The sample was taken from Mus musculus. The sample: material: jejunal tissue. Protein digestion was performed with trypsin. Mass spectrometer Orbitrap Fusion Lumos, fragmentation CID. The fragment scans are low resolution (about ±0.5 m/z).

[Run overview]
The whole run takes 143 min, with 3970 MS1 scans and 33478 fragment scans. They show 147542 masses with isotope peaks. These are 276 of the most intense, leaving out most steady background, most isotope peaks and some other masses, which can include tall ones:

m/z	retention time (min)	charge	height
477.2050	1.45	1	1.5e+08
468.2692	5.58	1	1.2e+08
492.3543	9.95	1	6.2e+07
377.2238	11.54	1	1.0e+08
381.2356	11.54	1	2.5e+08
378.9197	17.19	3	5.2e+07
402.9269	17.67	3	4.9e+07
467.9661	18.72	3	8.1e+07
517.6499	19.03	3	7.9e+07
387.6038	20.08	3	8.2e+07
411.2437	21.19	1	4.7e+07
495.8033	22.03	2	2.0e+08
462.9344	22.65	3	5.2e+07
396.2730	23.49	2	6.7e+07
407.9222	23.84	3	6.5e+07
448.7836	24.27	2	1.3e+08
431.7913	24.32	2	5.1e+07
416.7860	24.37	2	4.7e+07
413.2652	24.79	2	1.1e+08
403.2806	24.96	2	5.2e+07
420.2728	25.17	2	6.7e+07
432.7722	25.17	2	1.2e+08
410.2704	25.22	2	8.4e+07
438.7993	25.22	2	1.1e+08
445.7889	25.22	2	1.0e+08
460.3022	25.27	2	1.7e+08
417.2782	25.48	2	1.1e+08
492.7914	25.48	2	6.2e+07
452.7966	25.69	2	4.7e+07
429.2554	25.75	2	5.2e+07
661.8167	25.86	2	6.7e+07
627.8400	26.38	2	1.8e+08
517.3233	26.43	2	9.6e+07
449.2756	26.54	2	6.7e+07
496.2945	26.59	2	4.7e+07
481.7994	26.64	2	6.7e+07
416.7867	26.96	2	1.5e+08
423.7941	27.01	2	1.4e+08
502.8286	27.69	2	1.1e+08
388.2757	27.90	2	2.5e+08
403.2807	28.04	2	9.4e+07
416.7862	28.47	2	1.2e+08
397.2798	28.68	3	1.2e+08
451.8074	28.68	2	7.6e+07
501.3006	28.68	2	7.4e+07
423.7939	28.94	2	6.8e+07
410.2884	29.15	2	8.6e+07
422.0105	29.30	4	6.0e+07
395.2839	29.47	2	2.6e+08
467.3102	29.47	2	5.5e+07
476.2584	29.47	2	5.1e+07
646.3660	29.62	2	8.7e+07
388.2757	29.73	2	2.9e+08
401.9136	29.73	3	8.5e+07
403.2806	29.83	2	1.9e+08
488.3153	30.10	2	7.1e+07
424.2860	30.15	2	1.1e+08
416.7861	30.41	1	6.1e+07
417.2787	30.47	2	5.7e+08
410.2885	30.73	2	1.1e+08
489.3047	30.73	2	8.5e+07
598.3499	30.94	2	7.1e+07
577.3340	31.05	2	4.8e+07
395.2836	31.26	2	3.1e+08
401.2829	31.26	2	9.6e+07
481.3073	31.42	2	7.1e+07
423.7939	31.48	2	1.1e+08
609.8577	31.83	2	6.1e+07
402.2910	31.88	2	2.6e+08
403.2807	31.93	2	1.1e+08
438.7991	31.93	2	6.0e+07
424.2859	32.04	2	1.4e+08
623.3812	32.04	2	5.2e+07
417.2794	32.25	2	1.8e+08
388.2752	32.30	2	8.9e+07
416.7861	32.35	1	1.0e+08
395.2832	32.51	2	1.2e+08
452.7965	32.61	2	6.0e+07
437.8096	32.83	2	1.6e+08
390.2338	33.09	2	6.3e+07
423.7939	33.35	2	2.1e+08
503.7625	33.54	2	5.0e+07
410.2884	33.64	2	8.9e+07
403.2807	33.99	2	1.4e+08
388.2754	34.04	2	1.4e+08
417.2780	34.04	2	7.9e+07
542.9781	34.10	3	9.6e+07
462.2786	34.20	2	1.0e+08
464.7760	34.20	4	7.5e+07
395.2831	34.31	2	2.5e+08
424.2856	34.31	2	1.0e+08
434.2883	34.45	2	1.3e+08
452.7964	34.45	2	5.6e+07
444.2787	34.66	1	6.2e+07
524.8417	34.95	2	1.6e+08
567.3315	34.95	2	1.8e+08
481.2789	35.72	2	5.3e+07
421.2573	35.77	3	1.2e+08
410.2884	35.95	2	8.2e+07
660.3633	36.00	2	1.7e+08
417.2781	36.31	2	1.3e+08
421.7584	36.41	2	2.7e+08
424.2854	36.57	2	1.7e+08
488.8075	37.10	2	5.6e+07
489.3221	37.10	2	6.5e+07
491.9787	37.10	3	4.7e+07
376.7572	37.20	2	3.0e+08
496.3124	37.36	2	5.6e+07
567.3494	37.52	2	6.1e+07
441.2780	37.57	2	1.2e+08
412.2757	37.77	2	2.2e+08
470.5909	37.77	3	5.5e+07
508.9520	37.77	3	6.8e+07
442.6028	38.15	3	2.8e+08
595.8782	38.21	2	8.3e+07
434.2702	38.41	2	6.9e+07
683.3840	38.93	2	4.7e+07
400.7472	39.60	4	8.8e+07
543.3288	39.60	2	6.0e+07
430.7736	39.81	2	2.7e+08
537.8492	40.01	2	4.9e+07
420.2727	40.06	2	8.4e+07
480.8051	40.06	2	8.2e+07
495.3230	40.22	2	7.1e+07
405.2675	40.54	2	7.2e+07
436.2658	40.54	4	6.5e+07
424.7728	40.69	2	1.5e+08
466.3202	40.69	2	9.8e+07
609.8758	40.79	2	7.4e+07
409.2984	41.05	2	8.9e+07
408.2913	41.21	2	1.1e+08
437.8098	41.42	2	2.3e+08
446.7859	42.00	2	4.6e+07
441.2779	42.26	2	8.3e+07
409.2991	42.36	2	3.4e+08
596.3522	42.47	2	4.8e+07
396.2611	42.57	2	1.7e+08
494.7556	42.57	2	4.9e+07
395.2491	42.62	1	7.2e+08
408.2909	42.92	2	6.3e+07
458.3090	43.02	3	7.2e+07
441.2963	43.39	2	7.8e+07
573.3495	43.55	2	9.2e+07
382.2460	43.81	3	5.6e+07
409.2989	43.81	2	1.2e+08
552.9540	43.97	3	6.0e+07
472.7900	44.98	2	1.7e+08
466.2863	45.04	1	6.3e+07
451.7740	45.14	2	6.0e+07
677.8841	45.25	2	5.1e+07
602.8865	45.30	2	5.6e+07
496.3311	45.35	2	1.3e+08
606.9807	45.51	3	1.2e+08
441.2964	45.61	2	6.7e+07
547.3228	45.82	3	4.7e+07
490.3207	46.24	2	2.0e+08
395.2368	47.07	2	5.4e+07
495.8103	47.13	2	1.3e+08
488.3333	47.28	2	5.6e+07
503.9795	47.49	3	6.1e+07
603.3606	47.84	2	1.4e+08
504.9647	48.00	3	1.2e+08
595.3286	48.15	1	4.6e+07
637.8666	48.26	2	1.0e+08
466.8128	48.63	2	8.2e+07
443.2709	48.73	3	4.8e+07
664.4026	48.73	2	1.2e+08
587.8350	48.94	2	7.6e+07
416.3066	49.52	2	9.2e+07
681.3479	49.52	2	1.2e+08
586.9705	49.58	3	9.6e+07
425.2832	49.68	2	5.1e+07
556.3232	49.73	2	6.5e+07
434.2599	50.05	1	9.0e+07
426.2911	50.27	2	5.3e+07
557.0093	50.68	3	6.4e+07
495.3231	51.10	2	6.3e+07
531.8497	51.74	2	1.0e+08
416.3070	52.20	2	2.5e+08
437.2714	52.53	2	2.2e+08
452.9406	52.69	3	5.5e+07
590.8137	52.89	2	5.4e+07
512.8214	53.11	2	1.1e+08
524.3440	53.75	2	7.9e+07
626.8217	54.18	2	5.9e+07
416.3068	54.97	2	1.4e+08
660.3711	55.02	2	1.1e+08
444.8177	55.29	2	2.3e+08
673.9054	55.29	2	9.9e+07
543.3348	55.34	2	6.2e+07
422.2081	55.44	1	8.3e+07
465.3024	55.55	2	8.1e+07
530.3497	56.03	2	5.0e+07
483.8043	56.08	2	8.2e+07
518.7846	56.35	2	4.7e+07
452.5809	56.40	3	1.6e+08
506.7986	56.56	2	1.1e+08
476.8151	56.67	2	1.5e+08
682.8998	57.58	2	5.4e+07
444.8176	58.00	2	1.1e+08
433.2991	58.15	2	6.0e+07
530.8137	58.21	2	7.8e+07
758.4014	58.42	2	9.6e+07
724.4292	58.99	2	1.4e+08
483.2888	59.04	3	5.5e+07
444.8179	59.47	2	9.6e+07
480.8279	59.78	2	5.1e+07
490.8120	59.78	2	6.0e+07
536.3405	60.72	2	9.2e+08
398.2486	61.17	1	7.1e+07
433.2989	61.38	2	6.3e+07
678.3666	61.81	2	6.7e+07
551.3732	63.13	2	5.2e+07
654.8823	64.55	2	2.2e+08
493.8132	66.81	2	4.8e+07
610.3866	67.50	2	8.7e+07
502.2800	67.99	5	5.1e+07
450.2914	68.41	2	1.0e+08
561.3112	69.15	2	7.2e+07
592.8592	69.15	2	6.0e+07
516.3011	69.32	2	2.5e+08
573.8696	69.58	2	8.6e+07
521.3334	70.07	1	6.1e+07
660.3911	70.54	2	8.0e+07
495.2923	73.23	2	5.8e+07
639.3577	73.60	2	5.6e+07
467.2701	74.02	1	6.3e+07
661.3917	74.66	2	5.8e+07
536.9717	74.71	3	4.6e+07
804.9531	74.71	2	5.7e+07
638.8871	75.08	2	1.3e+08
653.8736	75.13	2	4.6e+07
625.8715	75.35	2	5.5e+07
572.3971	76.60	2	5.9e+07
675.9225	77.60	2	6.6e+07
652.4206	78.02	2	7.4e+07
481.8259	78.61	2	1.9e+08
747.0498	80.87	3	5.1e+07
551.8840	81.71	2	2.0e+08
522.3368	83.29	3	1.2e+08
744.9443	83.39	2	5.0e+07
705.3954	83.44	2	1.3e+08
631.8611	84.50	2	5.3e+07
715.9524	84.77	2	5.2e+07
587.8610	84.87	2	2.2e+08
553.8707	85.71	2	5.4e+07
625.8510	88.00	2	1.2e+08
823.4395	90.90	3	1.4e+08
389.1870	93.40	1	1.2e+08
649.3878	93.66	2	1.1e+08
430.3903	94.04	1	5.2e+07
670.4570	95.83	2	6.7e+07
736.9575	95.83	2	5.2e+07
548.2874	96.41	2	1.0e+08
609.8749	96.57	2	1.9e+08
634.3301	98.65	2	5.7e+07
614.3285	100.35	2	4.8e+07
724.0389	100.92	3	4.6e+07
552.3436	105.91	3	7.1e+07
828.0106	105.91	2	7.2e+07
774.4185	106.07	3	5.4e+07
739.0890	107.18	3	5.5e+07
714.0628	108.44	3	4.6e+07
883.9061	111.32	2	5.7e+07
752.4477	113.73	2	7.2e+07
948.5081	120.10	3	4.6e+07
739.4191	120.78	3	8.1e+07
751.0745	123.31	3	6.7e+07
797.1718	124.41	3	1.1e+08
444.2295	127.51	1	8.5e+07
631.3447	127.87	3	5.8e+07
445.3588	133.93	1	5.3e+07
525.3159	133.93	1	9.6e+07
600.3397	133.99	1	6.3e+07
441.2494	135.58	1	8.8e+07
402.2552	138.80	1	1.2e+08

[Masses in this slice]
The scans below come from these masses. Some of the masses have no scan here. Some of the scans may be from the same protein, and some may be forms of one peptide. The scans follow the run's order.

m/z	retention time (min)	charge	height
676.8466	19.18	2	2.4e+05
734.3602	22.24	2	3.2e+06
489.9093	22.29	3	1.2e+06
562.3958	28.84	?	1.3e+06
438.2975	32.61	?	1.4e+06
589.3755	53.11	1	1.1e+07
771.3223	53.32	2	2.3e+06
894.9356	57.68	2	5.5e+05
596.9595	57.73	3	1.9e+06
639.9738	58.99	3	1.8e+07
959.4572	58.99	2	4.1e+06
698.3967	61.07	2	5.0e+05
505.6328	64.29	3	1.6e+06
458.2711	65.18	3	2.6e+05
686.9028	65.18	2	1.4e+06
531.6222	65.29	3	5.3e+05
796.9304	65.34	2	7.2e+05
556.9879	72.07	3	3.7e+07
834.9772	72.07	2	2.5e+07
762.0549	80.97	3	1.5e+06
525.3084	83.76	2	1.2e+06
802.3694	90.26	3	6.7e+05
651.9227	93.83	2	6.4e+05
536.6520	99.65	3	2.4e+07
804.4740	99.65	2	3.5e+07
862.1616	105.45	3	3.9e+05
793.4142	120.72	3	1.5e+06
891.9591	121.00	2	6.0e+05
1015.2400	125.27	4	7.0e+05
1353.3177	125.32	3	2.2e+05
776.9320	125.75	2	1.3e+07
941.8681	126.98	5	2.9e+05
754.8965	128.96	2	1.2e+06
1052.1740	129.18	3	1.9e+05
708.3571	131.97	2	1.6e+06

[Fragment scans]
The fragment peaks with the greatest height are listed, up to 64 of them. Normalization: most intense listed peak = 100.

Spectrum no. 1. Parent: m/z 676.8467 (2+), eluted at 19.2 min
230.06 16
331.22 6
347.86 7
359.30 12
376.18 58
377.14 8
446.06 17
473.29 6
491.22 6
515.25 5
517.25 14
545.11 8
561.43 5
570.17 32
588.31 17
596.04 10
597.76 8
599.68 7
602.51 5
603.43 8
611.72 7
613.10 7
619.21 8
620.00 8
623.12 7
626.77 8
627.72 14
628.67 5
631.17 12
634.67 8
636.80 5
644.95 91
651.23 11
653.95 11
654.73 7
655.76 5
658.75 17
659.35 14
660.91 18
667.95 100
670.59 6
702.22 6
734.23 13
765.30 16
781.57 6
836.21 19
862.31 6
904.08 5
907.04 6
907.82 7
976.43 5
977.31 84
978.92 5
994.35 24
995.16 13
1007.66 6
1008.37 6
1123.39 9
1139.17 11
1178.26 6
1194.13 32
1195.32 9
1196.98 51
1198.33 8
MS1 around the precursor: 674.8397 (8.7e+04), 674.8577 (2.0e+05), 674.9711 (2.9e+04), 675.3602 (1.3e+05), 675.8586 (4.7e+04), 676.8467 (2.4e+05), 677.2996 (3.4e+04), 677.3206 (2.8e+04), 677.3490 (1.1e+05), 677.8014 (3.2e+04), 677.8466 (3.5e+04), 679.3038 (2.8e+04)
Marked peaks: 376.18 (y1 +K[TMT6plex]), 491.22 (y2 +D), 651.23 (y3 +C[Carbamidomethyl]), 765.30 (y4 +N), 836.21 (y5 +A), 994.35 (y7 +SA), 446.06 (b2 +[TMT6plex]-ES), 517.25 (b3 +A), 588.31 (b4 +A), 702.22 (b5 +N), 862.31 (b6 +C[Carbamidomethyl]), 977.31 (b7 +D), 473.29 (y2-H2O), 976.43 (y7-H2O), 570.17 (b4-H2O), 331.22 (a1), 359.30 (b1 or y1-NH3), 667.95 (prec-H2O^2), 377.14 (y1 13C), 995.16 (y7 13C)
Proposed sequence: [TMT6plex]-ESAANC[Carbamidomethyl]DK[TMT6plex]
Certainty: 99%
Source protein: Albumin (Alb, P07724)

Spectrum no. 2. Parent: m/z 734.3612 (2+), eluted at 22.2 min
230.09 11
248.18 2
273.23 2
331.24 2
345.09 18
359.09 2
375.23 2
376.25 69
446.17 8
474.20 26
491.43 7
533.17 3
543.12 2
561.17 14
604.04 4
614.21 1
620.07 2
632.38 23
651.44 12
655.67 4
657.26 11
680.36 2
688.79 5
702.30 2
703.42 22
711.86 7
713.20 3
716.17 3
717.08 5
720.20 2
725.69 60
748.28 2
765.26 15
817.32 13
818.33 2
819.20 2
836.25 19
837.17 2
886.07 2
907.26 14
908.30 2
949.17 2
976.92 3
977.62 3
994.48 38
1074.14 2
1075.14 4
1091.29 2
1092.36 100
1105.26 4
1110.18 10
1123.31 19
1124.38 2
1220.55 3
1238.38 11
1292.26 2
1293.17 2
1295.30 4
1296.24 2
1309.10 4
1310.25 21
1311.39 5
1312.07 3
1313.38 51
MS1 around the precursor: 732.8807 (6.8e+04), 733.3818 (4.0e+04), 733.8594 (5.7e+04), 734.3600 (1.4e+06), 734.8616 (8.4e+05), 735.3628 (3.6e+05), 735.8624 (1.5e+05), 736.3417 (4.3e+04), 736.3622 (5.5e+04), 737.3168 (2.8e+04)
Compared with scan 1, the neutral mass is about 115.03 Da heavier. The peaks in common include that scan's y1, y2, y3, y4, y5 and y7. Moved by the same mass: that scan's b2 to 561.17 (b3 here), b3 to 632.38 (b4 here), b4 to 703.42 (b5 here), b5 to 817.32 (b6 here), b7 to 1092.36 (b8 here).
Marked peaks: 376.25 (y1 +K[TMT6plex]), 491.43 (y2 +D), 651.44 (y3 +C[Carbamidomethyl]), 765.26 (y4 +N), 836.25 (y5 +A), 907.26 (y6 +A), 994.48 (y7 +S), 1123.31 (y8 +E), 345.09 (b1 +[TMT6plex]-D), 474.20 (b2 +E), 561.17 (b3 +S), 632.38 (b4 +A), 703.42 (b5 +A), 817.32 (b6 +N), 1092.36 (b8 +C[Carbamidomethyl]D), 748.28 (y4-NH3), 543.12 (b3-H2O), 614.21 (b4-H2O), 446.17 (a2), 533.17 (a3), 725.69 (prec-H2O^2), 837.17 (y5 13C), 908.30 (y6 13C), 1124.38 (y8 13C)
Proposed sequence: [TMT6plex]-DESAANC[Carbamidomethyl]DK[TMT6plex]
Certainty: 99%
Source protein: Albumin (Alb, P07724)

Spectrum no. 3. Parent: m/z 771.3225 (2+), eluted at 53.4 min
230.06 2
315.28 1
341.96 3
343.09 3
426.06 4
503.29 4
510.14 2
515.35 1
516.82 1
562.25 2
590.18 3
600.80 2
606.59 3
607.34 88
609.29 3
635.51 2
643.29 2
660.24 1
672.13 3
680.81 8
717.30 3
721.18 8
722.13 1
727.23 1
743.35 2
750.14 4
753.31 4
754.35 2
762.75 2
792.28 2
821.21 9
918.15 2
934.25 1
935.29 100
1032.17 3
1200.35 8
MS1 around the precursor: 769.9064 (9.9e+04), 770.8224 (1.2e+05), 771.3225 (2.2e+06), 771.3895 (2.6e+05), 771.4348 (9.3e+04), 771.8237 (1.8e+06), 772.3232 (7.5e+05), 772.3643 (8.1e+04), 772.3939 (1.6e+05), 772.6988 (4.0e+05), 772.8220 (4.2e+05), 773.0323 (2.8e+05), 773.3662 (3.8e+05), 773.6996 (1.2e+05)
Marked peaks: 341.96 (y2 +C[Carbamidomethyl]Y), 510.14 (y4 +PA), 607.34 (y5 +P), 721.18 (y6 +N), 750.14 (b4), 821.21 (b5 +A), 935.29 (b6 +N), 1200.35 (b9 +PPA), 680.81 (b10^2 +C[Carbamidomethyl])
Proposed sequence: [TMT6plex]-C[Carbamidomethyl]C[Carbamidomethyl]AEANPPAC[Carbamidomethyl]Y
Certainty: 99%
Source protein: Albumin (Alb, P07724)

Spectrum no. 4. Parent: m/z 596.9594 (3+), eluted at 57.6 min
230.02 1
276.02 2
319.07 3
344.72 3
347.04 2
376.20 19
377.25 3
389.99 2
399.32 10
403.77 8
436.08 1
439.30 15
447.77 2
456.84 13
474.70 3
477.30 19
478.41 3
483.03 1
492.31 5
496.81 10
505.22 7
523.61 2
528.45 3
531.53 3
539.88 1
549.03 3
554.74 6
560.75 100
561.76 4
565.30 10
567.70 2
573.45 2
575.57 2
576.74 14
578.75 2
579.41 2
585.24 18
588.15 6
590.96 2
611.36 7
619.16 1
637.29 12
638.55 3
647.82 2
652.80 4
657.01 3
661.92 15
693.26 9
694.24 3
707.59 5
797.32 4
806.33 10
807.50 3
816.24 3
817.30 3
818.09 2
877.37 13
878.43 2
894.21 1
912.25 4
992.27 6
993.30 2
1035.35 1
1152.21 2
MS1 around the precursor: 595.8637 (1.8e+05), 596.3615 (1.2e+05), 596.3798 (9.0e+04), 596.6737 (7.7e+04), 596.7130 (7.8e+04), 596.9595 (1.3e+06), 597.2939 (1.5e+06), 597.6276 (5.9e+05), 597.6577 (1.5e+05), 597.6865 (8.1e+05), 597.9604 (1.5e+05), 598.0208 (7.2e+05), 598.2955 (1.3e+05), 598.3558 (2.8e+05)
Marked peaks: 376.20 (y1 +K[TMT6plex]), 477.30 (y2 +T), 637.29 (y3 +C[Carbamidomethyl]), 319.07 (y3^2), 797.32 (y4 +C[Carbamidomethyl]), 399.32 (y4^2), 912.25 (y5 +D), 456.84 (y5^2), 492.31 (y6^2 +A), 693.26 (b4), 806.33 (b5 +L), 403.77 (b5^2), 877.37 (b6 +A), 439.30 (b6^2), 992.27 (b7 +D), 496.81 (b7^2), 576.74 (b8^2 +C[Carbamidomethyl]), 377.25 (y1 13C), 478.41 (y2 13C), 694.24 (b4 13C), 807.50 (b5 13C), 878.43 (b6 13C), 993.30 (b7 13C)
Proposed sequence: [TMT6plex]-NYGELADC[Carbamidomethyl]C[Carbamidomethyl]TK[TMT6plex]
Certainty: 99%
Source protein: Albumin (Alb, P07724)

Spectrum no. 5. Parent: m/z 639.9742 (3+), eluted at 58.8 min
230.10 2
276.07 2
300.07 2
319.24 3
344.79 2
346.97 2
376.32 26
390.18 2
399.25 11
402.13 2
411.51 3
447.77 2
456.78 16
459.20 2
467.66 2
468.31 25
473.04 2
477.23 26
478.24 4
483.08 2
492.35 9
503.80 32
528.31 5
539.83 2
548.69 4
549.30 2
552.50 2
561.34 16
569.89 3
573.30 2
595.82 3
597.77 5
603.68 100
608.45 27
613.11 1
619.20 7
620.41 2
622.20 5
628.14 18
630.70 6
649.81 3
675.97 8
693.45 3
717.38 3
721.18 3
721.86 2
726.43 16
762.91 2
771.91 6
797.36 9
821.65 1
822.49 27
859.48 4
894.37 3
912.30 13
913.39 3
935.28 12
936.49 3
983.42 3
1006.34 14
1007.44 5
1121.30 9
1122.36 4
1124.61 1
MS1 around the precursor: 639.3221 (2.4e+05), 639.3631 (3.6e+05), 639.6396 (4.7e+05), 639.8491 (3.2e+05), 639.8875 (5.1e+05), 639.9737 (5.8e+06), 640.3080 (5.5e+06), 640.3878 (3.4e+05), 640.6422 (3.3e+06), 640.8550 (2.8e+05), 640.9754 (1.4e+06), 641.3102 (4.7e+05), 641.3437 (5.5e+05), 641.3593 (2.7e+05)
Relative to scan 4, this peptide measures about 129.04 Da heavier. Recurring here: scan 4's y1, y2, y4, y4^2, y5, y5^2 and y6^2. Shifted by that mass, divided by the ion's charge: scan 4's b4 to 822.49 (b5 here), b5 to 935.28 (b6 here), b5^2 to 468.31 (b6^2 here), b6 to 1006.34 (b7 here), b6^2 to 503.80 (b7^2 here).
Marked peaks: 376.32 (y1 +K[TMT6plex]), 477.23 (y2 +T), 797.36 (y4 +C[Carbamidomethyl]C[Carbamidomethyl]), 399.25 (y4^2), 912.30 (y5 +D), 456.78 (y5^2), 983.42 (y6 +A), 492.35 (y6^2), 548.69 (y7^2 +L), 473.04 (b2 +[TMT6plex]-EN), 822.49 (b5 +YGE), 935.28 (b6 +L), 468.31 (b6^2), 1006.34 (b7 +A), 503.80 (b7^2), 1121.30 (b8 +D), 561.34 (b8^2), 721.18 (b10^2 +C[Carbamidomethyl]C[Carbamidomethyl]), 894.37 (y5-H2O), 478.24 (y2 13C), 913.39 (y5 13C), 1007.44 (b7 13C), 1122.36 (b8 13C)
Proposed sequence: [TMT6plex]-ENYGELADC[Carbamidomethyl]C[Carbamidomethyl]TK[TMT6plex]
Certainty: 99%
Source protein: Albumin (Alb, P07724)

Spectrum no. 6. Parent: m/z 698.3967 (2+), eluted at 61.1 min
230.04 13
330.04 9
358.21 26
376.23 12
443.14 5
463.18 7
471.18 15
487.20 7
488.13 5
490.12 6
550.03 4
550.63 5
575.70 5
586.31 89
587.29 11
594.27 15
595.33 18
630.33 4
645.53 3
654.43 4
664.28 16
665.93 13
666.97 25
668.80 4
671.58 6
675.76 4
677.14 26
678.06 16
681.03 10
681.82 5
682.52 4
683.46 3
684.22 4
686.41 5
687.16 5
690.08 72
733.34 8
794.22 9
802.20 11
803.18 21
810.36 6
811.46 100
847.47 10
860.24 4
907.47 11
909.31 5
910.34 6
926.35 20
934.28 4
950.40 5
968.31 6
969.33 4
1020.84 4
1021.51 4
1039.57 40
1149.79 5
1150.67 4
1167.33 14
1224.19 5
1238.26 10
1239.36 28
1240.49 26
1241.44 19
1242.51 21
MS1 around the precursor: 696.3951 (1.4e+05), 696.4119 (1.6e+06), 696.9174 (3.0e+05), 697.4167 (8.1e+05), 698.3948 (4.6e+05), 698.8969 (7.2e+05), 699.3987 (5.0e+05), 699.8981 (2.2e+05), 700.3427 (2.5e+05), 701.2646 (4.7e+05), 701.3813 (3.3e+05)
Marked peaks: 376.23 (y1 +K[TMT6plex]), 594.27 (y3 +FA), 810.36 (y5 +TD), 358.21 (b1 +[TMT6plex]-Q), 487.20 (b2 +E), 586.31 (b3 +V), 1021.51 (y7-NH3), 587.29 (b3 13C)
Proposed sequence: [TMT6plex]-QEVTDFAK[TMT6plex]
Certainty: 95%
Source protein: Albumin (Alb, P07724)

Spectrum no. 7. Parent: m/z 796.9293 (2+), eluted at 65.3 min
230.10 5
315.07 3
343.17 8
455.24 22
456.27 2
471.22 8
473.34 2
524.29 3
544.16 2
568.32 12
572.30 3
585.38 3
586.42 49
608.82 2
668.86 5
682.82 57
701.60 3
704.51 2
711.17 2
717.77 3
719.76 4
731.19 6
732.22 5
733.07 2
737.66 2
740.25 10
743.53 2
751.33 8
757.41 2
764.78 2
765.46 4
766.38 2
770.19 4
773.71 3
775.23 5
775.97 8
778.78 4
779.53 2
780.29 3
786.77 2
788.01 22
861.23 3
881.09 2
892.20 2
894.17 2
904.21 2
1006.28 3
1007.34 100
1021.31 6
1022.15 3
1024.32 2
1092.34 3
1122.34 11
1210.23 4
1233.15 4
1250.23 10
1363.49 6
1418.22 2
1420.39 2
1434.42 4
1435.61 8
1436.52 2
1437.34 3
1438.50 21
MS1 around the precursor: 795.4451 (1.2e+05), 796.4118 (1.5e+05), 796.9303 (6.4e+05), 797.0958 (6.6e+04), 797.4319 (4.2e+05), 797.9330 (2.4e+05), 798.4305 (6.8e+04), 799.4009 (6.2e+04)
Marked peaks: 586.42 (y3 +K[TMT6plex]PL), 861.23 (y5 +C[Carbamidomethyl]D), 1021.31 (y6 +C[Carbamidomethyl]), 1122.34 (y7 +T), 1250.23 (y8 +Q), 343.17 (b1 +[TMT6plex]-L), 471.22 (b2 +Q), 572.30 (b3 +T), 892.20 (b5 +C[Carbamidomethyl]C[Carbamidomethyl]), 1007.34 (b6 +D), 682.82 (b7^2 +K[TMT6plex]), 568.32 (y3-H2O), 315.07 (a1), 788.01 (prec-H2O^2), 1022.15 (y6 13C)
Proposed sequence: [TMT6plex]-LQTC[Carbamidomethyl]C[Carbamidomethyl]DK[TMT6plex]PL
Certainty: 99%
Source protein: Albumin (Alb, P07724)

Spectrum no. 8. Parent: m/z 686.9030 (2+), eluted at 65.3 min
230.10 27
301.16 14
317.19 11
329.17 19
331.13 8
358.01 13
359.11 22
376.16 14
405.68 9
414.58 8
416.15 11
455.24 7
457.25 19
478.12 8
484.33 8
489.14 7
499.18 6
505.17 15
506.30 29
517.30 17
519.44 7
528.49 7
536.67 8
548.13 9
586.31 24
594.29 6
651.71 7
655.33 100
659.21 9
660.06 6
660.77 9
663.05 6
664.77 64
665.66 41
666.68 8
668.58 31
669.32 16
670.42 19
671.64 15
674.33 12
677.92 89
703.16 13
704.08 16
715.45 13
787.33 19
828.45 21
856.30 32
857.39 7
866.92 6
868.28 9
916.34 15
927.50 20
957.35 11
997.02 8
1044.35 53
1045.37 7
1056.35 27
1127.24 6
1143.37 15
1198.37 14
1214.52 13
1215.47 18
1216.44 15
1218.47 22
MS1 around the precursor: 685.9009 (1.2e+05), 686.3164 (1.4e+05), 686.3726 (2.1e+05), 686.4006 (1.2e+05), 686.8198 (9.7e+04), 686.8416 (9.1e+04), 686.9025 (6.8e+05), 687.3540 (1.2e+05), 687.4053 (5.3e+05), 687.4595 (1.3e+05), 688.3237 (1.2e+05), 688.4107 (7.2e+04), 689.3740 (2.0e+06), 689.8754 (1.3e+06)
Marked peaks: 317.19 (y3 +AAR), 856.30 (y8), 957.35 (y9 +T), 1044.35 (y10 +S), 329.17 (b1 +[TMT6plex]-V), 416.15 (b2 +S), 517.30 (b3 +T), 715.45 (b5 +PT), 828.45 (b6 +L), 927.50 (b7 +V), 499.18 (b3-H2O), 301.16 (a1), 489.14 (a3), 586.31 (a4), 677.92 (prec-H2O^2), 857.39 (y8 13C), 1045.37 (y10 13C)
Proposed sequence: [TMT6plex]-VSTPTLVEAAR
Certainty: 99%
Source protein: Albumin (Alb, P07724)

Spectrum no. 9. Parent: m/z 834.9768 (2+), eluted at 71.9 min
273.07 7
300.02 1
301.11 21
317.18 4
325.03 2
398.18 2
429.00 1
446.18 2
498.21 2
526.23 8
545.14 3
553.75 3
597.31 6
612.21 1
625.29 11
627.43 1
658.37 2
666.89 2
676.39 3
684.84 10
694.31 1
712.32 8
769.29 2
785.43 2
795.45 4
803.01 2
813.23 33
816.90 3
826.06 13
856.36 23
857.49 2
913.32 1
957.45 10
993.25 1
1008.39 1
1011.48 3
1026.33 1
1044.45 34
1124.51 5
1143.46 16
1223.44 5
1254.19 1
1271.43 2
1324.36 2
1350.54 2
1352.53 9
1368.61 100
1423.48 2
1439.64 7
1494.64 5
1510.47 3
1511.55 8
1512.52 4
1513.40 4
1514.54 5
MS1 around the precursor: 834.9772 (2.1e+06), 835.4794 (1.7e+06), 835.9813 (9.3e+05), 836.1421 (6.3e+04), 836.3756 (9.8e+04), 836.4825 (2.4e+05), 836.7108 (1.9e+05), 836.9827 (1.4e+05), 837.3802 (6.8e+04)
Relative to scan 8, this peptide measures about 296.15 Da heavier. The peaks in common include that scan's y3, y8, y9 and y10. Moved by the same mass: scan 8's b1 to 625.29 (b4 here), b2 to 712.32 (b5 here), b3 to 813.23 (b6 here), b5 to 1011.48 (b8 here), b6 to 1124.51 (b9 here).
Marked peaks: 317.18 (y3 +AAR), 446.18 (y4 +E), 545.14 (y5 +V), 658.37 (y6 +L), 856.36 (y8 +PT), 957.45 (y9 +T), 1044.45 (y10 +S), 1143.46 (y11 +V), 1271.43 (y12 +Q), 1368.61 (y13 +P), 684.84 (y13^2), 301.11 (b1 +[TMT6plex]-A), 398.18 (b2 +P), 526.23 (b3 +Q), 625.29 (b4 +V), 712.32 (b5 +S), 813.23 (b6 +T), 1011.48 (b8 +PT), 1124.51 (b9 +L), 1352.53 (b11 +VE), 1494.64 (b13 +AA), 1350.54 (y13-H2O), 694.31 (b5-H2O), 795.45 (b6-H2O), 273.07 (a1), 498.21 (a3), 597.31 (a4), 826.06 (prec-H2O^2), 857.49 (y8 13C)
Proposed sequence: [TMT6plex]-APQVSTPTLVEAAR
Certainty: 99%
Source protein: Albumin (Alb, P07724)

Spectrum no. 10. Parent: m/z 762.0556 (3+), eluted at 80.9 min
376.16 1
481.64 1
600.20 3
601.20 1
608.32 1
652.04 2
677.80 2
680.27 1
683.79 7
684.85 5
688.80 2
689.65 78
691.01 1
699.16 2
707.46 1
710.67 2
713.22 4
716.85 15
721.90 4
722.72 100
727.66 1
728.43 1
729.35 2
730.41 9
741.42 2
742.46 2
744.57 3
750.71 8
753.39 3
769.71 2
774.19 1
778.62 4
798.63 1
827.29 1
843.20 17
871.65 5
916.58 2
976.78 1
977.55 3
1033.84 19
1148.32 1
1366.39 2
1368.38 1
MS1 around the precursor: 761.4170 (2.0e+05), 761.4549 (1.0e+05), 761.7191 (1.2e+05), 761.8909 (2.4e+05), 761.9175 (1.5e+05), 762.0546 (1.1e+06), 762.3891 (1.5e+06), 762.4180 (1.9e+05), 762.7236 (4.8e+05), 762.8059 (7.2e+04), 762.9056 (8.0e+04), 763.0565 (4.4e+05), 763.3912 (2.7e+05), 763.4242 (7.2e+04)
Marked peaks: 600.20 (y6), 778.62 (b10^2), 843.20 (b11^2 +E), 871.65 (b12^2 +G), 1033.84 (b15^2 +PNL), 689.65 (b15^3), 722.72 (b16^3 +V), 601.20 (y6 13C)
Proposed sequence: [TMT6plex]-AADK[TMT6plex]DTC[Carbamidomethyl]FSTEGPNLVT
Certainty: 90%
Source protein: Albumin (Alb, P07724)

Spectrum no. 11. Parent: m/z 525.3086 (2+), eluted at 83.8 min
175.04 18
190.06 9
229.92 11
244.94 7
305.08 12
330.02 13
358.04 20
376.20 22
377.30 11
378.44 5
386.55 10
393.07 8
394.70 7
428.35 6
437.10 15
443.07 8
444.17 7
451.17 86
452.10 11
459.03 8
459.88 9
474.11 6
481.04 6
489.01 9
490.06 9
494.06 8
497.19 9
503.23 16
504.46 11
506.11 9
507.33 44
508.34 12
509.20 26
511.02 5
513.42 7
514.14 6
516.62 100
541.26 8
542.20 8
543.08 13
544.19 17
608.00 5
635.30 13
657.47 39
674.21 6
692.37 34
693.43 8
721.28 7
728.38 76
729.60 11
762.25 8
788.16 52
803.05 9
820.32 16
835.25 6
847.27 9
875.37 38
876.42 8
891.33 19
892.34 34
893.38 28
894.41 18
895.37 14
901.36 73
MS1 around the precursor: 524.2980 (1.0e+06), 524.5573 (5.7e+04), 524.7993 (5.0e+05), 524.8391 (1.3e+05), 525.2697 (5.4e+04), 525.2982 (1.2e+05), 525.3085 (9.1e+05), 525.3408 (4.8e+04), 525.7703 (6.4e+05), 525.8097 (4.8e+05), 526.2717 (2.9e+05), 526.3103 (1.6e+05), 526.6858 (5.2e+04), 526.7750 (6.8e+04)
Marked peaks: 175.04 (y1 +R), 393.07 (y3 +AF), 657.47 (b4), 728.38 (b5 +A), 875.37 (b6 +F), 305.08 (y2-NH3), 376.20 (y3-NH3), 516.62 (prec-H2O^2), 876.42 (b6 13C)
Proposed sequence: [TMT6plex]-AAREAFR
Certainty: 40%
Close rivals: [TMT6plex]-GAIWAFR [20%]
The fragments do not clearly separate these candidates.

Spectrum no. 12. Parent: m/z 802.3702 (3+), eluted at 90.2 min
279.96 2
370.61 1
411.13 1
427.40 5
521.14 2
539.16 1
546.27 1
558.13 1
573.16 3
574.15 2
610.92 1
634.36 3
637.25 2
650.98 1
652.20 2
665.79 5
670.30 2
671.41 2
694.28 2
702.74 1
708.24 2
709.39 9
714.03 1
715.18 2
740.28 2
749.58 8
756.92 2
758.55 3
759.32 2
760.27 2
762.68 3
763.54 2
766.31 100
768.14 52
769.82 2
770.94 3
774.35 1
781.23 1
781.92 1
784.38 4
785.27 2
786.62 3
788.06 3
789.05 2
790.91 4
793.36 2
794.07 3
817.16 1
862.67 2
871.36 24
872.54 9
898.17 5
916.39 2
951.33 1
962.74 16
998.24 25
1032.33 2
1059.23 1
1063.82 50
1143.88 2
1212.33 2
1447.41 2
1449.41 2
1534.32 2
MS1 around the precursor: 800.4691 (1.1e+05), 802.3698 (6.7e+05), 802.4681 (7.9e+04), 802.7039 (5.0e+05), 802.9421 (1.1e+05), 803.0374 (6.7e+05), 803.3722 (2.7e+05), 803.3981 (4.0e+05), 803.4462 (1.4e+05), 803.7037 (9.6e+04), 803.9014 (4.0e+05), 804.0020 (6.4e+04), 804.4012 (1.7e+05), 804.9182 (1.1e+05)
Marked peaks: 279.96 (y2 +C[Carbamidomethyl]T), 768.14 (y13^2), 916.39 (y16^2 +PSL), 758.55 (b5), 871.36 (b6 +L), 749.58 (b11^2), 898.17 (b14^2 +PEA), 962.74 (b15^2 +E), 998.24 (b16^2 +A), 1063.82 (b17^2 +M), 1143.88 (b18^2 +C[Carbamidomethyl]), 793.36 (y7-H2O), 872.54 (b6 13C)
Proposed sequence: [TMT6plex]-DDNPSLPPFERPEAEAMC[Carbamidomethyl]T
Certainty: 99%
Source protein: Albumin (Alb, P07724)

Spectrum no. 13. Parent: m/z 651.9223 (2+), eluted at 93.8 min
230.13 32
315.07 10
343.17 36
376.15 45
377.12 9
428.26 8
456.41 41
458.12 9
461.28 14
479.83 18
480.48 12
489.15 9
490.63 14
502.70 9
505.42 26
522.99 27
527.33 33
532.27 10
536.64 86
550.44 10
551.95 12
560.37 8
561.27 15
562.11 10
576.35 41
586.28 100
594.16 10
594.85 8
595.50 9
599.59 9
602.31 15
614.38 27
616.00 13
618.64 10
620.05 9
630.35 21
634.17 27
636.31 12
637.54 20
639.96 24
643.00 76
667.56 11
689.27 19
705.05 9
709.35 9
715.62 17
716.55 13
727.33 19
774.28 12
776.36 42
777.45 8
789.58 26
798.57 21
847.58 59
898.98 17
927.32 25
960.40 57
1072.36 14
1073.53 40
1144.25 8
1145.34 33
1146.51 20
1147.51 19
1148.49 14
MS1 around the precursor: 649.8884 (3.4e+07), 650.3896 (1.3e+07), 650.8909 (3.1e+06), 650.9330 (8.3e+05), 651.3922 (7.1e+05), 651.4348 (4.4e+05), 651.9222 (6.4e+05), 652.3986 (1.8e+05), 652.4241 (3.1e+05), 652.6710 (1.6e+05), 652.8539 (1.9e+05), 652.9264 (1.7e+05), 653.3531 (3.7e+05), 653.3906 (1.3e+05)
Marked peaks: 376.15 (y1 +K[TMT6plex]), 505.42 (y2 +E), 576.35 (y3 +A), 689.27 (y4 +L), 776.36 (y5 +S), 847.58 (y6 +A), 960.40 (y7 +L), 343.17 (b1 +[TMT6plex]-L), 456.41 (b2 +L), 527.33 (b3 +A), 614.38 (b4 +S), 727.33 (b5 +L), 798.57 (b6 +A), 428.26 (a2), 643.00 (prec-H2O^2), 377.12 (y1 13C), 777.45 (y5 13C)
Proposed sequence: [TMT6plex]-LLASLAEK[TMT6plex]
Certainty: 99%
Source protein: E3 ubiquitin-protein ligase TRIM31 (Trim31, Q8R0K2)

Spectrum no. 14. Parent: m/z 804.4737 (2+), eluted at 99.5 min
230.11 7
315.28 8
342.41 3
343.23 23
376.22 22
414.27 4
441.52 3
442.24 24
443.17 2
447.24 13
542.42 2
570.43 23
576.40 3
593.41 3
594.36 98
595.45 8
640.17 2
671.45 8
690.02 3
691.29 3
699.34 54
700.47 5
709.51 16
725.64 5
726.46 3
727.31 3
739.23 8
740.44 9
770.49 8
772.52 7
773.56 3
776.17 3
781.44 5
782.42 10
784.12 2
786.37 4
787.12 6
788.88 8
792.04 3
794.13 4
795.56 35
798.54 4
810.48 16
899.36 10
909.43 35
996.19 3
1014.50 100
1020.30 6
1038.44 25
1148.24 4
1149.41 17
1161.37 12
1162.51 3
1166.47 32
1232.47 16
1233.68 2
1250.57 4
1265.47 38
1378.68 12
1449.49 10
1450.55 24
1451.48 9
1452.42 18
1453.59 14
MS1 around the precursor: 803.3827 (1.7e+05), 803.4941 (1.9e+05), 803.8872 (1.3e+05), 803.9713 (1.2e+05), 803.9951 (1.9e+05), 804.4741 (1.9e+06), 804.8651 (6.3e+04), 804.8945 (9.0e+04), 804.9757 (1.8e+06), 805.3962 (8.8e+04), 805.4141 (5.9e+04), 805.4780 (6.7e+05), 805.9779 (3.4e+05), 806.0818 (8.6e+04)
Against scan 6, the neutral mass is about 212.15 Da heavier. Shared peaks include scan 6's y1, y3 and y5. Shifted by that mass: scan 6's b1 to 570.43 (b3 here), b2 to 699.34 (b4 here), b3 to 798.54 (b5 here).
Marked peaks: 376.22 (y1 +K[TMT6plex]), 447.24 (y2 +A), 594.36 (y3 +F), 709.51 (y4 +D), 810.48 (y5 +T), 909.43 (y6 +V), 1038.44 (y7 +E), 1166.47 (y8 +Q), 1265.47 (y9 +V), 343.23 (b1 +[TMT6plex]-L), 442.24 (b2 +V), 570.43 (b3 +Q), 699.34 (b4 +E), 798.54 (b5 +V), 899.36 (b6 +T), 1014.50 (b7 +D), 1161.37 (b8 +F), 1232.47 (b9 +A), 576.40 (y3-H2O), 691.29 (y4-H2O), 1149.41 (y8-NH3), 781.44 (b5-NH3), 315.28 (a1), 414.27 (a2), 542.42 (a3), 671.45 (a4), 770.49 (a5), 795.56 (prec-H2O^2), 443.17 (b2 13C), 595.45 (y3 13C), 700.47 (b4 13C), 1162.51 (b8 13C)
Proposed sequence: [TMT6plex]-LVQEVTDFAK[TMT6plex]
Certainty: 99%
Source protein: Albumin (Alb, P07724)

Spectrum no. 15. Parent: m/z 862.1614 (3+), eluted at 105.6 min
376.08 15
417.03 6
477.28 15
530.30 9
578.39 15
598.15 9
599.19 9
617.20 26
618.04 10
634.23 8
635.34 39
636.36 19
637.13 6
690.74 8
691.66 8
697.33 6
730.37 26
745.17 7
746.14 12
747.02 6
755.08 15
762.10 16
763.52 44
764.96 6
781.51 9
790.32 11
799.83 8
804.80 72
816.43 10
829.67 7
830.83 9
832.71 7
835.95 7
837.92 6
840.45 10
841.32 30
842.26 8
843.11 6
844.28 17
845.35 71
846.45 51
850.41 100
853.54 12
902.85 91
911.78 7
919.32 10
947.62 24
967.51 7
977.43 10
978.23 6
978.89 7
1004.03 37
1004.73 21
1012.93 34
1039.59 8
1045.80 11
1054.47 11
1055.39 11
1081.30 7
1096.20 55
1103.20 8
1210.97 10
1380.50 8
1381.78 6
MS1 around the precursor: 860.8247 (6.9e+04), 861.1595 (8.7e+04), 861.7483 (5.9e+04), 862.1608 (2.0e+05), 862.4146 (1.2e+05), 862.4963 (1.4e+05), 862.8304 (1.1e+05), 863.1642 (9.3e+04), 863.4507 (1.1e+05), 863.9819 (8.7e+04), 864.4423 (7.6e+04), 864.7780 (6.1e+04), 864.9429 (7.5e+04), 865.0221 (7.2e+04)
Marked peaks: 376.08 (y1 +K[TMT6plex]), 477.28 (y2 +T), 578.39 (y3 +T), 635.34 (y4 +G), 763.52 (y5 +Q), 977.43 (y7 +TL), 816.43 (y13^2), 598.15 (b4), 840.45 (b7 +QGG), 634.23 (b11^2), 690.74 (b12^2 +L), 755.08 (b13^2 +Q), 804.80 (b14^2 +V), 911.78 (b16^2 +TL), 1004.03 (b18^2 +QG), 1054.47 (b19^2 +T), 902.85 (b16-H2O^2), 1045.80 (b19-H2O^2), 1096.20 (b20-H2O^2), 636.36 (y4 13C)
Proposed sequence: [TMT6plex]-TGPIQGGLQEGLQVTLQGTTK[TMT6plex]
Certainty: 99%
Source protein: Galectin-9 (Lgals9, O08573)

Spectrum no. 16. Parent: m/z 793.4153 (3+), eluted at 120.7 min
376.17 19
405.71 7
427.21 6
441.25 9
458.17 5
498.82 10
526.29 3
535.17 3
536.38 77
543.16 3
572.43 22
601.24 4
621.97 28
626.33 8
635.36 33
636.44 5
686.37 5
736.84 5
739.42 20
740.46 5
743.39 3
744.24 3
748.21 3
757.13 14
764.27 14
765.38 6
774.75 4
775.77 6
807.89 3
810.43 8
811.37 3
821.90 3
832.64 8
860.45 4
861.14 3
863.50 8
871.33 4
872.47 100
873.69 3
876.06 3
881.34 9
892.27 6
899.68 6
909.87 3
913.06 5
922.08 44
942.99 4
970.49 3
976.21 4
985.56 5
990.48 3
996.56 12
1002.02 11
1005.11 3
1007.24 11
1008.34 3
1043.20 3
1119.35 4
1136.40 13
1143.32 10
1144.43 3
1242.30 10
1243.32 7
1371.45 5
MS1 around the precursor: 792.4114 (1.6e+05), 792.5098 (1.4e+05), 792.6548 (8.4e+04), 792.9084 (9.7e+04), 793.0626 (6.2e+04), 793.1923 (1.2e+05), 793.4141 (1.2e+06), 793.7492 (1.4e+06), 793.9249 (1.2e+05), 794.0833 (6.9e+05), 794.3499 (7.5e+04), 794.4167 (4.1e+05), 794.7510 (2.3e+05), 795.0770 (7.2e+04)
Marked peaks: 376.17 (y1 +K[TMT6plex]), 536.38 (y2 +C[Carbamidomethyl]), 635.36 (y3 +V), 764.27 (y4 +E), 892.27 (y5 +Q), 1007.24 (y6 +D), 1136.40 (y7 +E), 458.17 (b2 +[TMT6plex]-DL), 626.33 (b4 +PA), 739.42 (b5 +I), 810.43 (b6 +A), 881.34 (b7 +A), 996.56 (b8 +D), 498.82 (b8^2), 1143.32 (b9 +F), 572.43 (b9^2), 621.97 (b10^2 +V), 686.37 (b11^2 +E), 807.89 (b13^2 +DQ), 872.47 (b14^2 +E), 922.08 (b15^2 +V), 1002.02 (b16^2 +C[Carbamidomethyl]), 441.25 (b7^2 or b2-NH3), 636.44 (y3 13C), 740.46 (b5 13C), 765.38 (y4 13C), 811.37 (b6 13C), 1008.34 (y6 13C), 1144.43 (b9 13C)
Proposed sequence: [TMT6plex]-DLPAIAADFVEDQEVC[Carbamidomethyl]K[TMT6plex]
Certainty: 99%
Source protein: Albumin (Alb, P07724)

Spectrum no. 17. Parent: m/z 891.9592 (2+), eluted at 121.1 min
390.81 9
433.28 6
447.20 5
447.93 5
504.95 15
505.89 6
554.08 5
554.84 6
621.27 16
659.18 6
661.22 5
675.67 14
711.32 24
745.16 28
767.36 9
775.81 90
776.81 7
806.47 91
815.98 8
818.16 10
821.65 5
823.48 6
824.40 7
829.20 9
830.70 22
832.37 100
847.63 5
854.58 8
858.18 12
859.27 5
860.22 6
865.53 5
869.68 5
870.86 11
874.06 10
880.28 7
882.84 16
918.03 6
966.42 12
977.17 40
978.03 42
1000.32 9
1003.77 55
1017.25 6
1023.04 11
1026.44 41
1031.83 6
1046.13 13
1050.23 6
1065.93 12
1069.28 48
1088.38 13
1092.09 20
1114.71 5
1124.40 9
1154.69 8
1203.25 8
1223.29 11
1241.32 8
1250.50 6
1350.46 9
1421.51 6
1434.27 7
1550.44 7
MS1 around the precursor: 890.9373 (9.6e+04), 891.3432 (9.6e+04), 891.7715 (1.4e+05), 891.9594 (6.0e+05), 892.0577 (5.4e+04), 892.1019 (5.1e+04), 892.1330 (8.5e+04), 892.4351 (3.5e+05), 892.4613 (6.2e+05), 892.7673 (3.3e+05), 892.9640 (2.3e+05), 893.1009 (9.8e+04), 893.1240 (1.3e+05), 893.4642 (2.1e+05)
Marked peaks: 433.28 (y4), 880.28 (y8), 977.17 (y9 +P), 1124.40 (y10 +F), 659.18 (b4), 806.47 (b5 +F), 1017.25 (b7 +PN), 1088.38 (b8 +A), 1350.46 (b10 +DF), 1421.51 (b11 +A), 1550.44 (b12 +E), 1000.32 (b7-NH3), 882.84 (prec-H2O^2)
Proposed sequence: [TMT6plex]-LSQTFPNADFAEIT
Certainty: 99%
Source protein: Albumin (Alb, P07724)

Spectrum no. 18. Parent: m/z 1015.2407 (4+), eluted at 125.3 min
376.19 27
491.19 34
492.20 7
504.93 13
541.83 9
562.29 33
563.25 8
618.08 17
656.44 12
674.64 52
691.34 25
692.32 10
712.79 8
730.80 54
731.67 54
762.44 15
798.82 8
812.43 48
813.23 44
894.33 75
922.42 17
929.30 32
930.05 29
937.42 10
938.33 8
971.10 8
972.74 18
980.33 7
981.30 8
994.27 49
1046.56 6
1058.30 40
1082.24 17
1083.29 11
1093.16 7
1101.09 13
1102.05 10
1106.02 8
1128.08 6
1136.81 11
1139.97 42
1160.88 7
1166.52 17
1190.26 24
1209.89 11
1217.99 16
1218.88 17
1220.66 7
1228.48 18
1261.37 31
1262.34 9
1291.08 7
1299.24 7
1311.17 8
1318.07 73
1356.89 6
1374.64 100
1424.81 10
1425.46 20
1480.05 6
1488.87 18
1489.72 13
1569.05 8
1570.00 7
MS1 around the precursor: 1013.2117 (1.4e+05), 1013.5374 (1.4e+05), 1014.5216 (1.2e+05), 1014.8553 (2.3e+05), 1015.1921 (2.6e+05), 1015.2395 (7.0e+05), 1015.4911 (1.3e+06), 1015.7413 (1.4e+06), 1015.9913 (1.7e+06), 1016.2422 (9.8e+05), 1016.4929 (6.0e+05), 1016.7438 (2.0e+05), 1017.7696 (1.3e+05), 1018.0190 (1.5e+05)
Marked peaks: 376.19 (y1 +K[TMT6plex]), 491.19 (y2 +D), 562.29 (y3 +A), 691.34 (y4 +E), 762.44 (y5 +A), 922.42 (y6 +C[Carbamidomethyl]), 1082.24 (y7 +C[Carbamidomethyl]), 541.83 (y7^2), 656.44 (y9^2 +TQ), 712.79 (y10^2 +L), 972.74 (y14^2), 1101.09 (y16^2 +EQ), 1136.81 (y17^2 +A), 1217.99 (y18^2 +Y), 937.42 (b5), 504.93 (b6^2 +A), 618.08 (b8^2 +PE), 674.64 (b9^2 +L), 730.80 (b10^2 +L), 812.43 (b11^2 +Y), 894.33 (b12^2 +Y), 929.30 (b13^2 +A), 994.27 (b14^2 +E), 1058.30 (b15^2 +Q), 1139.97 (b16^2 +Y), 1261.37 (b18^2 +NE), 1318.07 (b19^2 +I), 1374.64 (b20^2 +L), 1488.87 (b22^2 +TQ), 1569.05 (b23^2 +C[Carbamidomethyl]), 1424.81 (b21^2 or y10), 492.20 (y2 13C), 563.25 (y3 13C), 692.32 (y4 13C), 1083.29 (y7 13C)
Proposed sequence: [TMT6plex]-HPYFYAPELLYYAEQYNEILTQC[Carbamidomethyl]C[Carbamidomethyl]AEADK[TMT6plex]
Certainty: 99%
Source protein: Albumin (Alb, P07724)

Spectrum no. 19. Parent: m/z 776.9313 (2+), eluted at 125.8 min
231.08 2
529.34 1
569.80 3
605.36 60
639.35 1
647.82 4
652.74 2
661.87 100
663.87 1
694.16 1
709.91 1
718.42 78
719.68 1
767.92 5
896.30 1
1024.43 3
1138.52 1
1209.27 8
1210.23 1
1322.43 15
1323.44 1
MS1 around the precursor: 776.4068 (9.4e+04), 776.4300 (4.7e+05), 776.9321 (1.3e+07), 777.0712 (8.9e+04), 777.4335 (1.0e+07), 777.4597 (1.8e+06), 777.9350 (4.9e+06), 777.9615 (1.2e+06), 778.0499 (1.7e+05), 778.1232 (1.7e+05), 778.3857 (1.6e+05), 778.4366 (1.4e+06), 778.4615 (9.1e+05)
Marked peaks: 231.08 (y2 +LV), 896.30 (b6), 1138.52 (b8 +QN), 569.80 (b8^2), 1209.27 (b9 +A), 1322.43 (b10 +I), 767.92 (prec-H2O^2), 1210.23 (b9 13C), 1323.44 (b10 13C)
Proposed sequence: [TMT6plex]-LGEYGFQNAILV
Certainty: 45%
Close rivals: [TMT6plex]-LGEYGFQNALIV [45%]
Leucine and isoleucine cannot be told apart here.
Source protein: Albumin (Alb, P07724)

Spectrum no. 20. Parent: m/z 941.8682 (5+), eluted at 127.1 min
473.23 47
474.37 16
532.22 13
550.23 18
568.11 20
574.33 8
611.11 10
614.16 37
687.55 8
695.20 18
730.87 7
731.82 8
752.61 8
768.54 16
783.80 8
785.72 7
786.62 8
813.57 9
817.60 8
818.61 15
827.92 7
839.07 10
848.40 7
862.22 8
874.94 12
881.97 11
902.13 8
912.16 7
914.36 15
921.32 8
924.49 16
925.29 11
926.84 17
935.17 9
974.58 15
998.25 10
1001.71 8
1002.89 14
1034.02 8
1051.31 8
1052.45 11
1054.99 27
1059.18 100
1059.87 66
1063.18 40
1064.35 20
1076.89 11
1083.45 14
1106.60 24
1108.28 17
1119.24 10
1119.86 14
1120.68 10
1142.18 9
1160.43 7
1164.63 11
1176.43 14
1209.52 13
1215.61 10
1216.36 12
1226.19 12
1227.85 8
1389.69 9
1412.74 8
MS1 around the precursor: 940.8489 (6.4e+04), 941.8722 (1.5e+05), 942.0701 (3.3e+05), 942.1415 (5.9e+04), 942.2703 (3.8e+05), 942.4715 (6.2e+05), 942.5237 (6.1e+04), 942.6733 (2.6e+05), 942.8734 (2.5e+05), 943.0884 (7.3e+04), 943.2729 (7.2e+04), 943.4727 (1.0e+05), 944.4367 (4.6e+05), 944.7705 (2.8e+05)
Marked peaks: 473.23 (y2 +PK[TMT6plex]), 574.33 (y3 +T), 1063.18 (y7), 785.72 (y16^3), 1160.43 (y25^3), 611.11 (b3 +[TMT6plex]-FYA), 730.87 (b10^2), 532.22 (y7^2 or b7^2), 474.37 (y2 13C), 1064.35 (y7 13C)
Proposed sequence: [TMT6plex]-FYAPELLYYAEQYNEILTQC[Carbamidomethyl]C[Carbamidomethyl]AEADK[TMT6plex]ESC[Carbamidomethyl]LTPK[TMT6plex]
Certainty: 90%
Source protein: Albumin (Alb, P07724)

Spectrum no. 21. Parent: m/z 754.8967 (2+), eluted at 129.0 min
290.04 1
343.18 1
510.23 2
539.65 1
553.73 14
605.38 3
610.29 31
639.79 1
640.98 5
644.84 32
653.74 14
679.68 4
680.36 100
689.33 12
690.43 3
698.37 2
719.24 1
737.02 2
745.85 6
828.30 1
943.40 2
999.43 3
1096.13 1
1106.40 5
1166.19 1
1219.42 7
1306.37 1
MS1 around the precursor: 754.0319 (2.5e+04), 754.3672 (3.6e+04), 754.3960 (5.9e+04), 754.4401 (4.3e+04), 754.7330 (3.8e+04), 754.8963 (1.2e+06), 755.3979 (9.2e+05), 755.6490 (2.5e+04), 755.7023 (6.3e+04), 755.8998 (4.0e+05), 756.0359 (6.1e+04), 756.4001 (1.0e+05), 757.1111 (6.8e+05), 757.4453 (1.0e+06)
Marked peaks: 290.04 (y3 +SAI), 828.30 (b5), 943.40 (b6 +D), 1106.40 (b7 +Y), 1219.42 (b8 +L), 745.85 (prec-H2O^2)
Proposed sequence: [TMT6plex]-LPC[Carbamidomethyl]VEDYLSAI
Certainty: 90%
Source protein: Albumin (Alb, P07724)

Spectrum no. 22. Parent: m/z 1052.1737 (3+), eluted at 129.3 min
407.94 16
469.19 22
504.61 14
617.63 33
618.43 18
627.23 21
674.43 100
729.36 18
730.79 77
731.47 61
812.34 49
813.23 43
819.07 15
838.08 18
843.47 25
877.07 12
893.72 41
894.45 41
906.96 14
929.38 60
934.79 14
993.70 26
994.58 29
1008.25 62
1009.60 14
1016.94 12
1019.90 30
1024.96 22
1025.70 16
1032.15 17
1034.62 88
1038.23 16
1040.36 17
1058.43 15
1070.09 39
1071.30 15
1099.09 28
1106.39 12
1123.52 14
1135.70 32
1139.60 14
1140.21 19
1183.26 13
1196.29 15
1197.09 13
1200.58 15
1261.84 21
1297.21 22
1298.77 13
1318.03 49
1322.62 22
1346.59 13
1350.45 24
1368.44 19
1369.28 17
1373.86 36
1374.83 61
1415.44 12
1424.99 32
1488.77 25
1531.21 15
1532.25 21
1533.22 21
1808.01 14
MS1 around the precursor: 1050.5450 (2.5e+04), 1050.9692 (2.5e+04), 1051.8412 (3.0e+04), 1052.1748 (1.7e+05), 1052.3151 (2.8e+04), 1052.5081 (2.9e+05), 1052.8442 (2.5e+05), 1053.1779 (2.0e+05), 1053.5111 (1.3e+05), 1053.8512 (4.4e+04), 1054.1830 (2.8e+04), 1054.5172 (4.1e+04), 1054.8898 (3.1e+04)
Compared with scan 18, this peptide measures about 903.43 Da lighter. Shared peaks include scan 18's b9^2, b10^2, b11^2, b13^2, b15^2, b16^2, b19^2 and b22^2.
Marked peaks: 407.94 (y3 +TQC[Carbamidomethyl]), 1040.36 (y8), 1368.44 (y11 +AEQ), 1808.01 (y14 +LYY), 627.23 (b3 +[TMT6plex]-HPY), 469.19 (b5^2 +FY), 504.61 (b6^2 +A), 617.63 (b8^2 +PE), 674.43 (b9^2 +L), 730.79 (b10^2 +L), 812.34 (b11^2 +Y), 893.72 (b12^2 +Y), 929.38 (b13^2 +A), 1058.43 (b15^2 +EQ), 1139.60 (b16^2 +Y), 1318.03 (b19^2 +NEI), 1424.99 (b21^2 +LT), 1488.77 (b22^2 +Q), 1369.28 (y11 13C)
Proposed sequence: [TMT6plex]-HPYFYAPELLYYAEQYNEILTQC[Carbamidomethyl]
Certainty: 99%
Source protein: Albumin (Alb, P07724)

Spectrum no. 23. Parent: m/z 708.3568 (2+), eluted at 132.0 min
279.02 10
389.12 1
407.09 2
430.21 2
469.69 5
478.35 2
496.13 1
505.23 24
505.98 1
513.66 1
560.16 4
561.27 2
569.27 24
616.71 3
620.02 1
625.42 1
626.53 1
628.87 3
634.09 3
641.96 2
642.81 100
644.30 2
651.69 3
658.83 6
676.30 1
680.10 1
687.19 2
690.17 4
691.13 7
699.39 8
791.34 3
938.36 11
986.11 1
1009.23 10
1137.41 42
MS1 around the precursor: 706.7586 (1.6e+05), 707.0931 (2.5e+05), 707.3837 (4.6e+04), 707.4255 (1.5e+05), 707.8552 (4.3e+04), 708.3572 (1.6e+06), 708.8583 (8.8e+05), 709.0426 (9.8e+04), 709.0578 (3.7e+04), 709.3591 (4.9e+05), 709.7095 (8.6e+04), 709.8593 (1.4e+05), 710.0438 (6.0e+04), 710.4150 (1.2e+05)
Marked peaks: 279.02 (y2 +FL), 407.09 (y3 +Q), 430.21 (b2 +[TMT6plex]-TV), 676.30 (b4 +MD), 791.34 (b5 +D), 938.36 (b6 +F), 1009.23 (b7 +A), 1137.41 (b8 +Q), 699.39 (prec-H2O^2)
Proposed sequence: [TMT6plex]-TVMDDFAQFL
Certainty: 99%
Source protein: Albumin (Alb, P07724)

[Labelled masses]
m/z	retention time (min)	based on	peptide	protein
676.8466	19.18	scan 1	[TMT6plex]-ESAANC[Carbamidomethyl]DK[TMT6plex]	Alb
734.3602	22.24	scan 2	[TMT6plex]-DESAANC[Carbamidomethyl]DK[TMT6plex]	Alb
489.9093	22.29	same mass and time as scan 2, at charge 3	[TMT6plex]-DESAANC[Carbamidomethyl]DK[TMT6plex]	Alb
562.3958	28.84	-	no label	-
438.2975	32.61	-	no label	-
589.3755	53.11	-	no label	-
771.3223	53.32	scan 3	[TMT6plex]-C[Carbamidomethyl]C[Carbamidomethyl]AEANPPAC[Carbamidomethyl]Y	Alb
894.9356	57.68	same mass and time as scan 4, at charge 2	[TMT6plex]-NYGELADC[Carbamidomethyl]C[Carbamidomethyl]TK[TMT6plex]	Alb
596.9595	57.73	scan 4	[TMT6plex]-NYGELADC[Carbamidomethyl]C[Carbamidomethyl]TK[TMT6plex]	Alb
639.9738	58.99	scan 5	[TMT6plex]-ENYGELADC[Carbamidomethyl]C[Carbamidomethyl]TK[TMT6plex]	Alb
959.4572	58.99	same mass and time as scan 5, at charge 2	[TMT6plex]-ENYGELADC[Carbamidomethyl]C[Carbamidomethyl]TK[TMT6plex]	Alb
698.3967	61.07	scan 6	[TMT6plex]-QEVTDFAK[TMT6plex]	Alb
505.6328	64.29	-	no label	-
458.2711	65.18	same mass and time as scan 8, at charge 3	[TMT6plex]-VSTPTLVEAAR	Alb
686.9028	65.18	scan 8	[TMT6plex]-VSTPTLVEAAR	Alb
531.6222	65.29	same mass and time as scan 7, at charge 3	[TMT6plex]-LQTC[Carbamidomethyl]C[Carbamidomethyl]DK[TMT6plex]PL	Alb
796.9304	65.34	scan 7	[TMT6plex]-LQTC[Carbamidomethyl]C[Carbamidomethyl]DK[TMT6plex]PL	Alb
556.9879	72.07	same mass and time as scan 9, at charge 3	[TMT6plex]-APQVSTPTLVEAAR	Alb
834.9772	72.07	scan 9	[TMT6plex]-APQVSTPTLVEAAR	Alb
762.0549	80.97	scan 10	[TMT6plex]-AADK[TMT6plex]DTC[Carbamidomethyl]FSTEGPNLVT	Alb
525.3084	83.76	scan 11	[TMT6plex]-AAREAFR (only a guess)	-
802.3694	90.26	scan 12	[TMT6plex]-DDNPSLPPFERPEAEAMC[Carbamidomethyl]T	Alb
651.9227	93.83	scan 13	[TMT6plex]-LLASLAEK[TMT6plex]	Trim31
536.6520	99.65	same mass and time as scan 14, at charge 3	[TMT6plex]-LVQEVTDFAK[TMT6plex]	Alb
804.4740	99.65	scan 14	[TMT6plex]-LVQEVTDFAK[TMT6plex]	Alb
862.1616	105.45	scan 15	[TMT6plex]-TGPIQGGLQEGLQVTLQGTTK[TMT6plex]	Lgals9
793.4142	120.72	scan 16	[TMT6plex]-DLPAIAADFVEDQEVC[Carbamidomethyl]K[TMT6plex]	Alb
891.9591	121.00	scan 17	[TMT6plex]-LSQTFPNADFAEIT	Alb
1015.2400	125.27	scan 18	[TMT6plex]-HPYFYAPELLYYAEQYNEILTQC[Carbamidomethyl]C[Carbamidomethyl]AEADK[TMT6plex]	Alb
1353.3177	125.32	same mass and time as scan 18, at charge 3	[TMT6plex]-HPYFYAPELLYYAEQYNEILTQC[Carbamidomethyl]C[Carbamidomethyl]AEADK[TMT6plex]	Alb
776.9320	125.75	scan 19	[TMT6plex]-LGEYGFQNAILV (I or L uncertain)	Alb
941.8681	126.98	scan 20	[TMT6plex]-FYAPELLYYAEQYNEILTQC[Carbamidomethyl]C[Carbamidomethyl]AEADK[TMT6plex]ESC[Carbamidomethyl]LTPK[TMT6plex]	Alb
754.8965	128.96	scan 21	[TMT6plex]-LPC[Carbamidomethyl]VEDYLSAI	Alb
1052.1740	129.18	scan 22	[TMT6plex]-HPYFYAPELLYYAEQYNEILTQC[Carbamidomethyl]	Alb
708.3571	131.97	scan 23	[TMT6plex]-TVMDDFAQFL	Alb

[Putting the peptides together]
- Scans 1, 2, 3, 4, 5, 6, 7, 8, 9, 10, 12, 14, 16, 17, 18, 19, 20, 21, 22 and 23: 20 peptides of Albumin (Alb, P07724). These scans cover residues 66-75, 80-88, 106-117, 131-149, 170-205, 243-256, 299-307, 325-341, 384-394, 422-433, 439-452, 470-480, 570-579 and 585-601 of its 608 residues.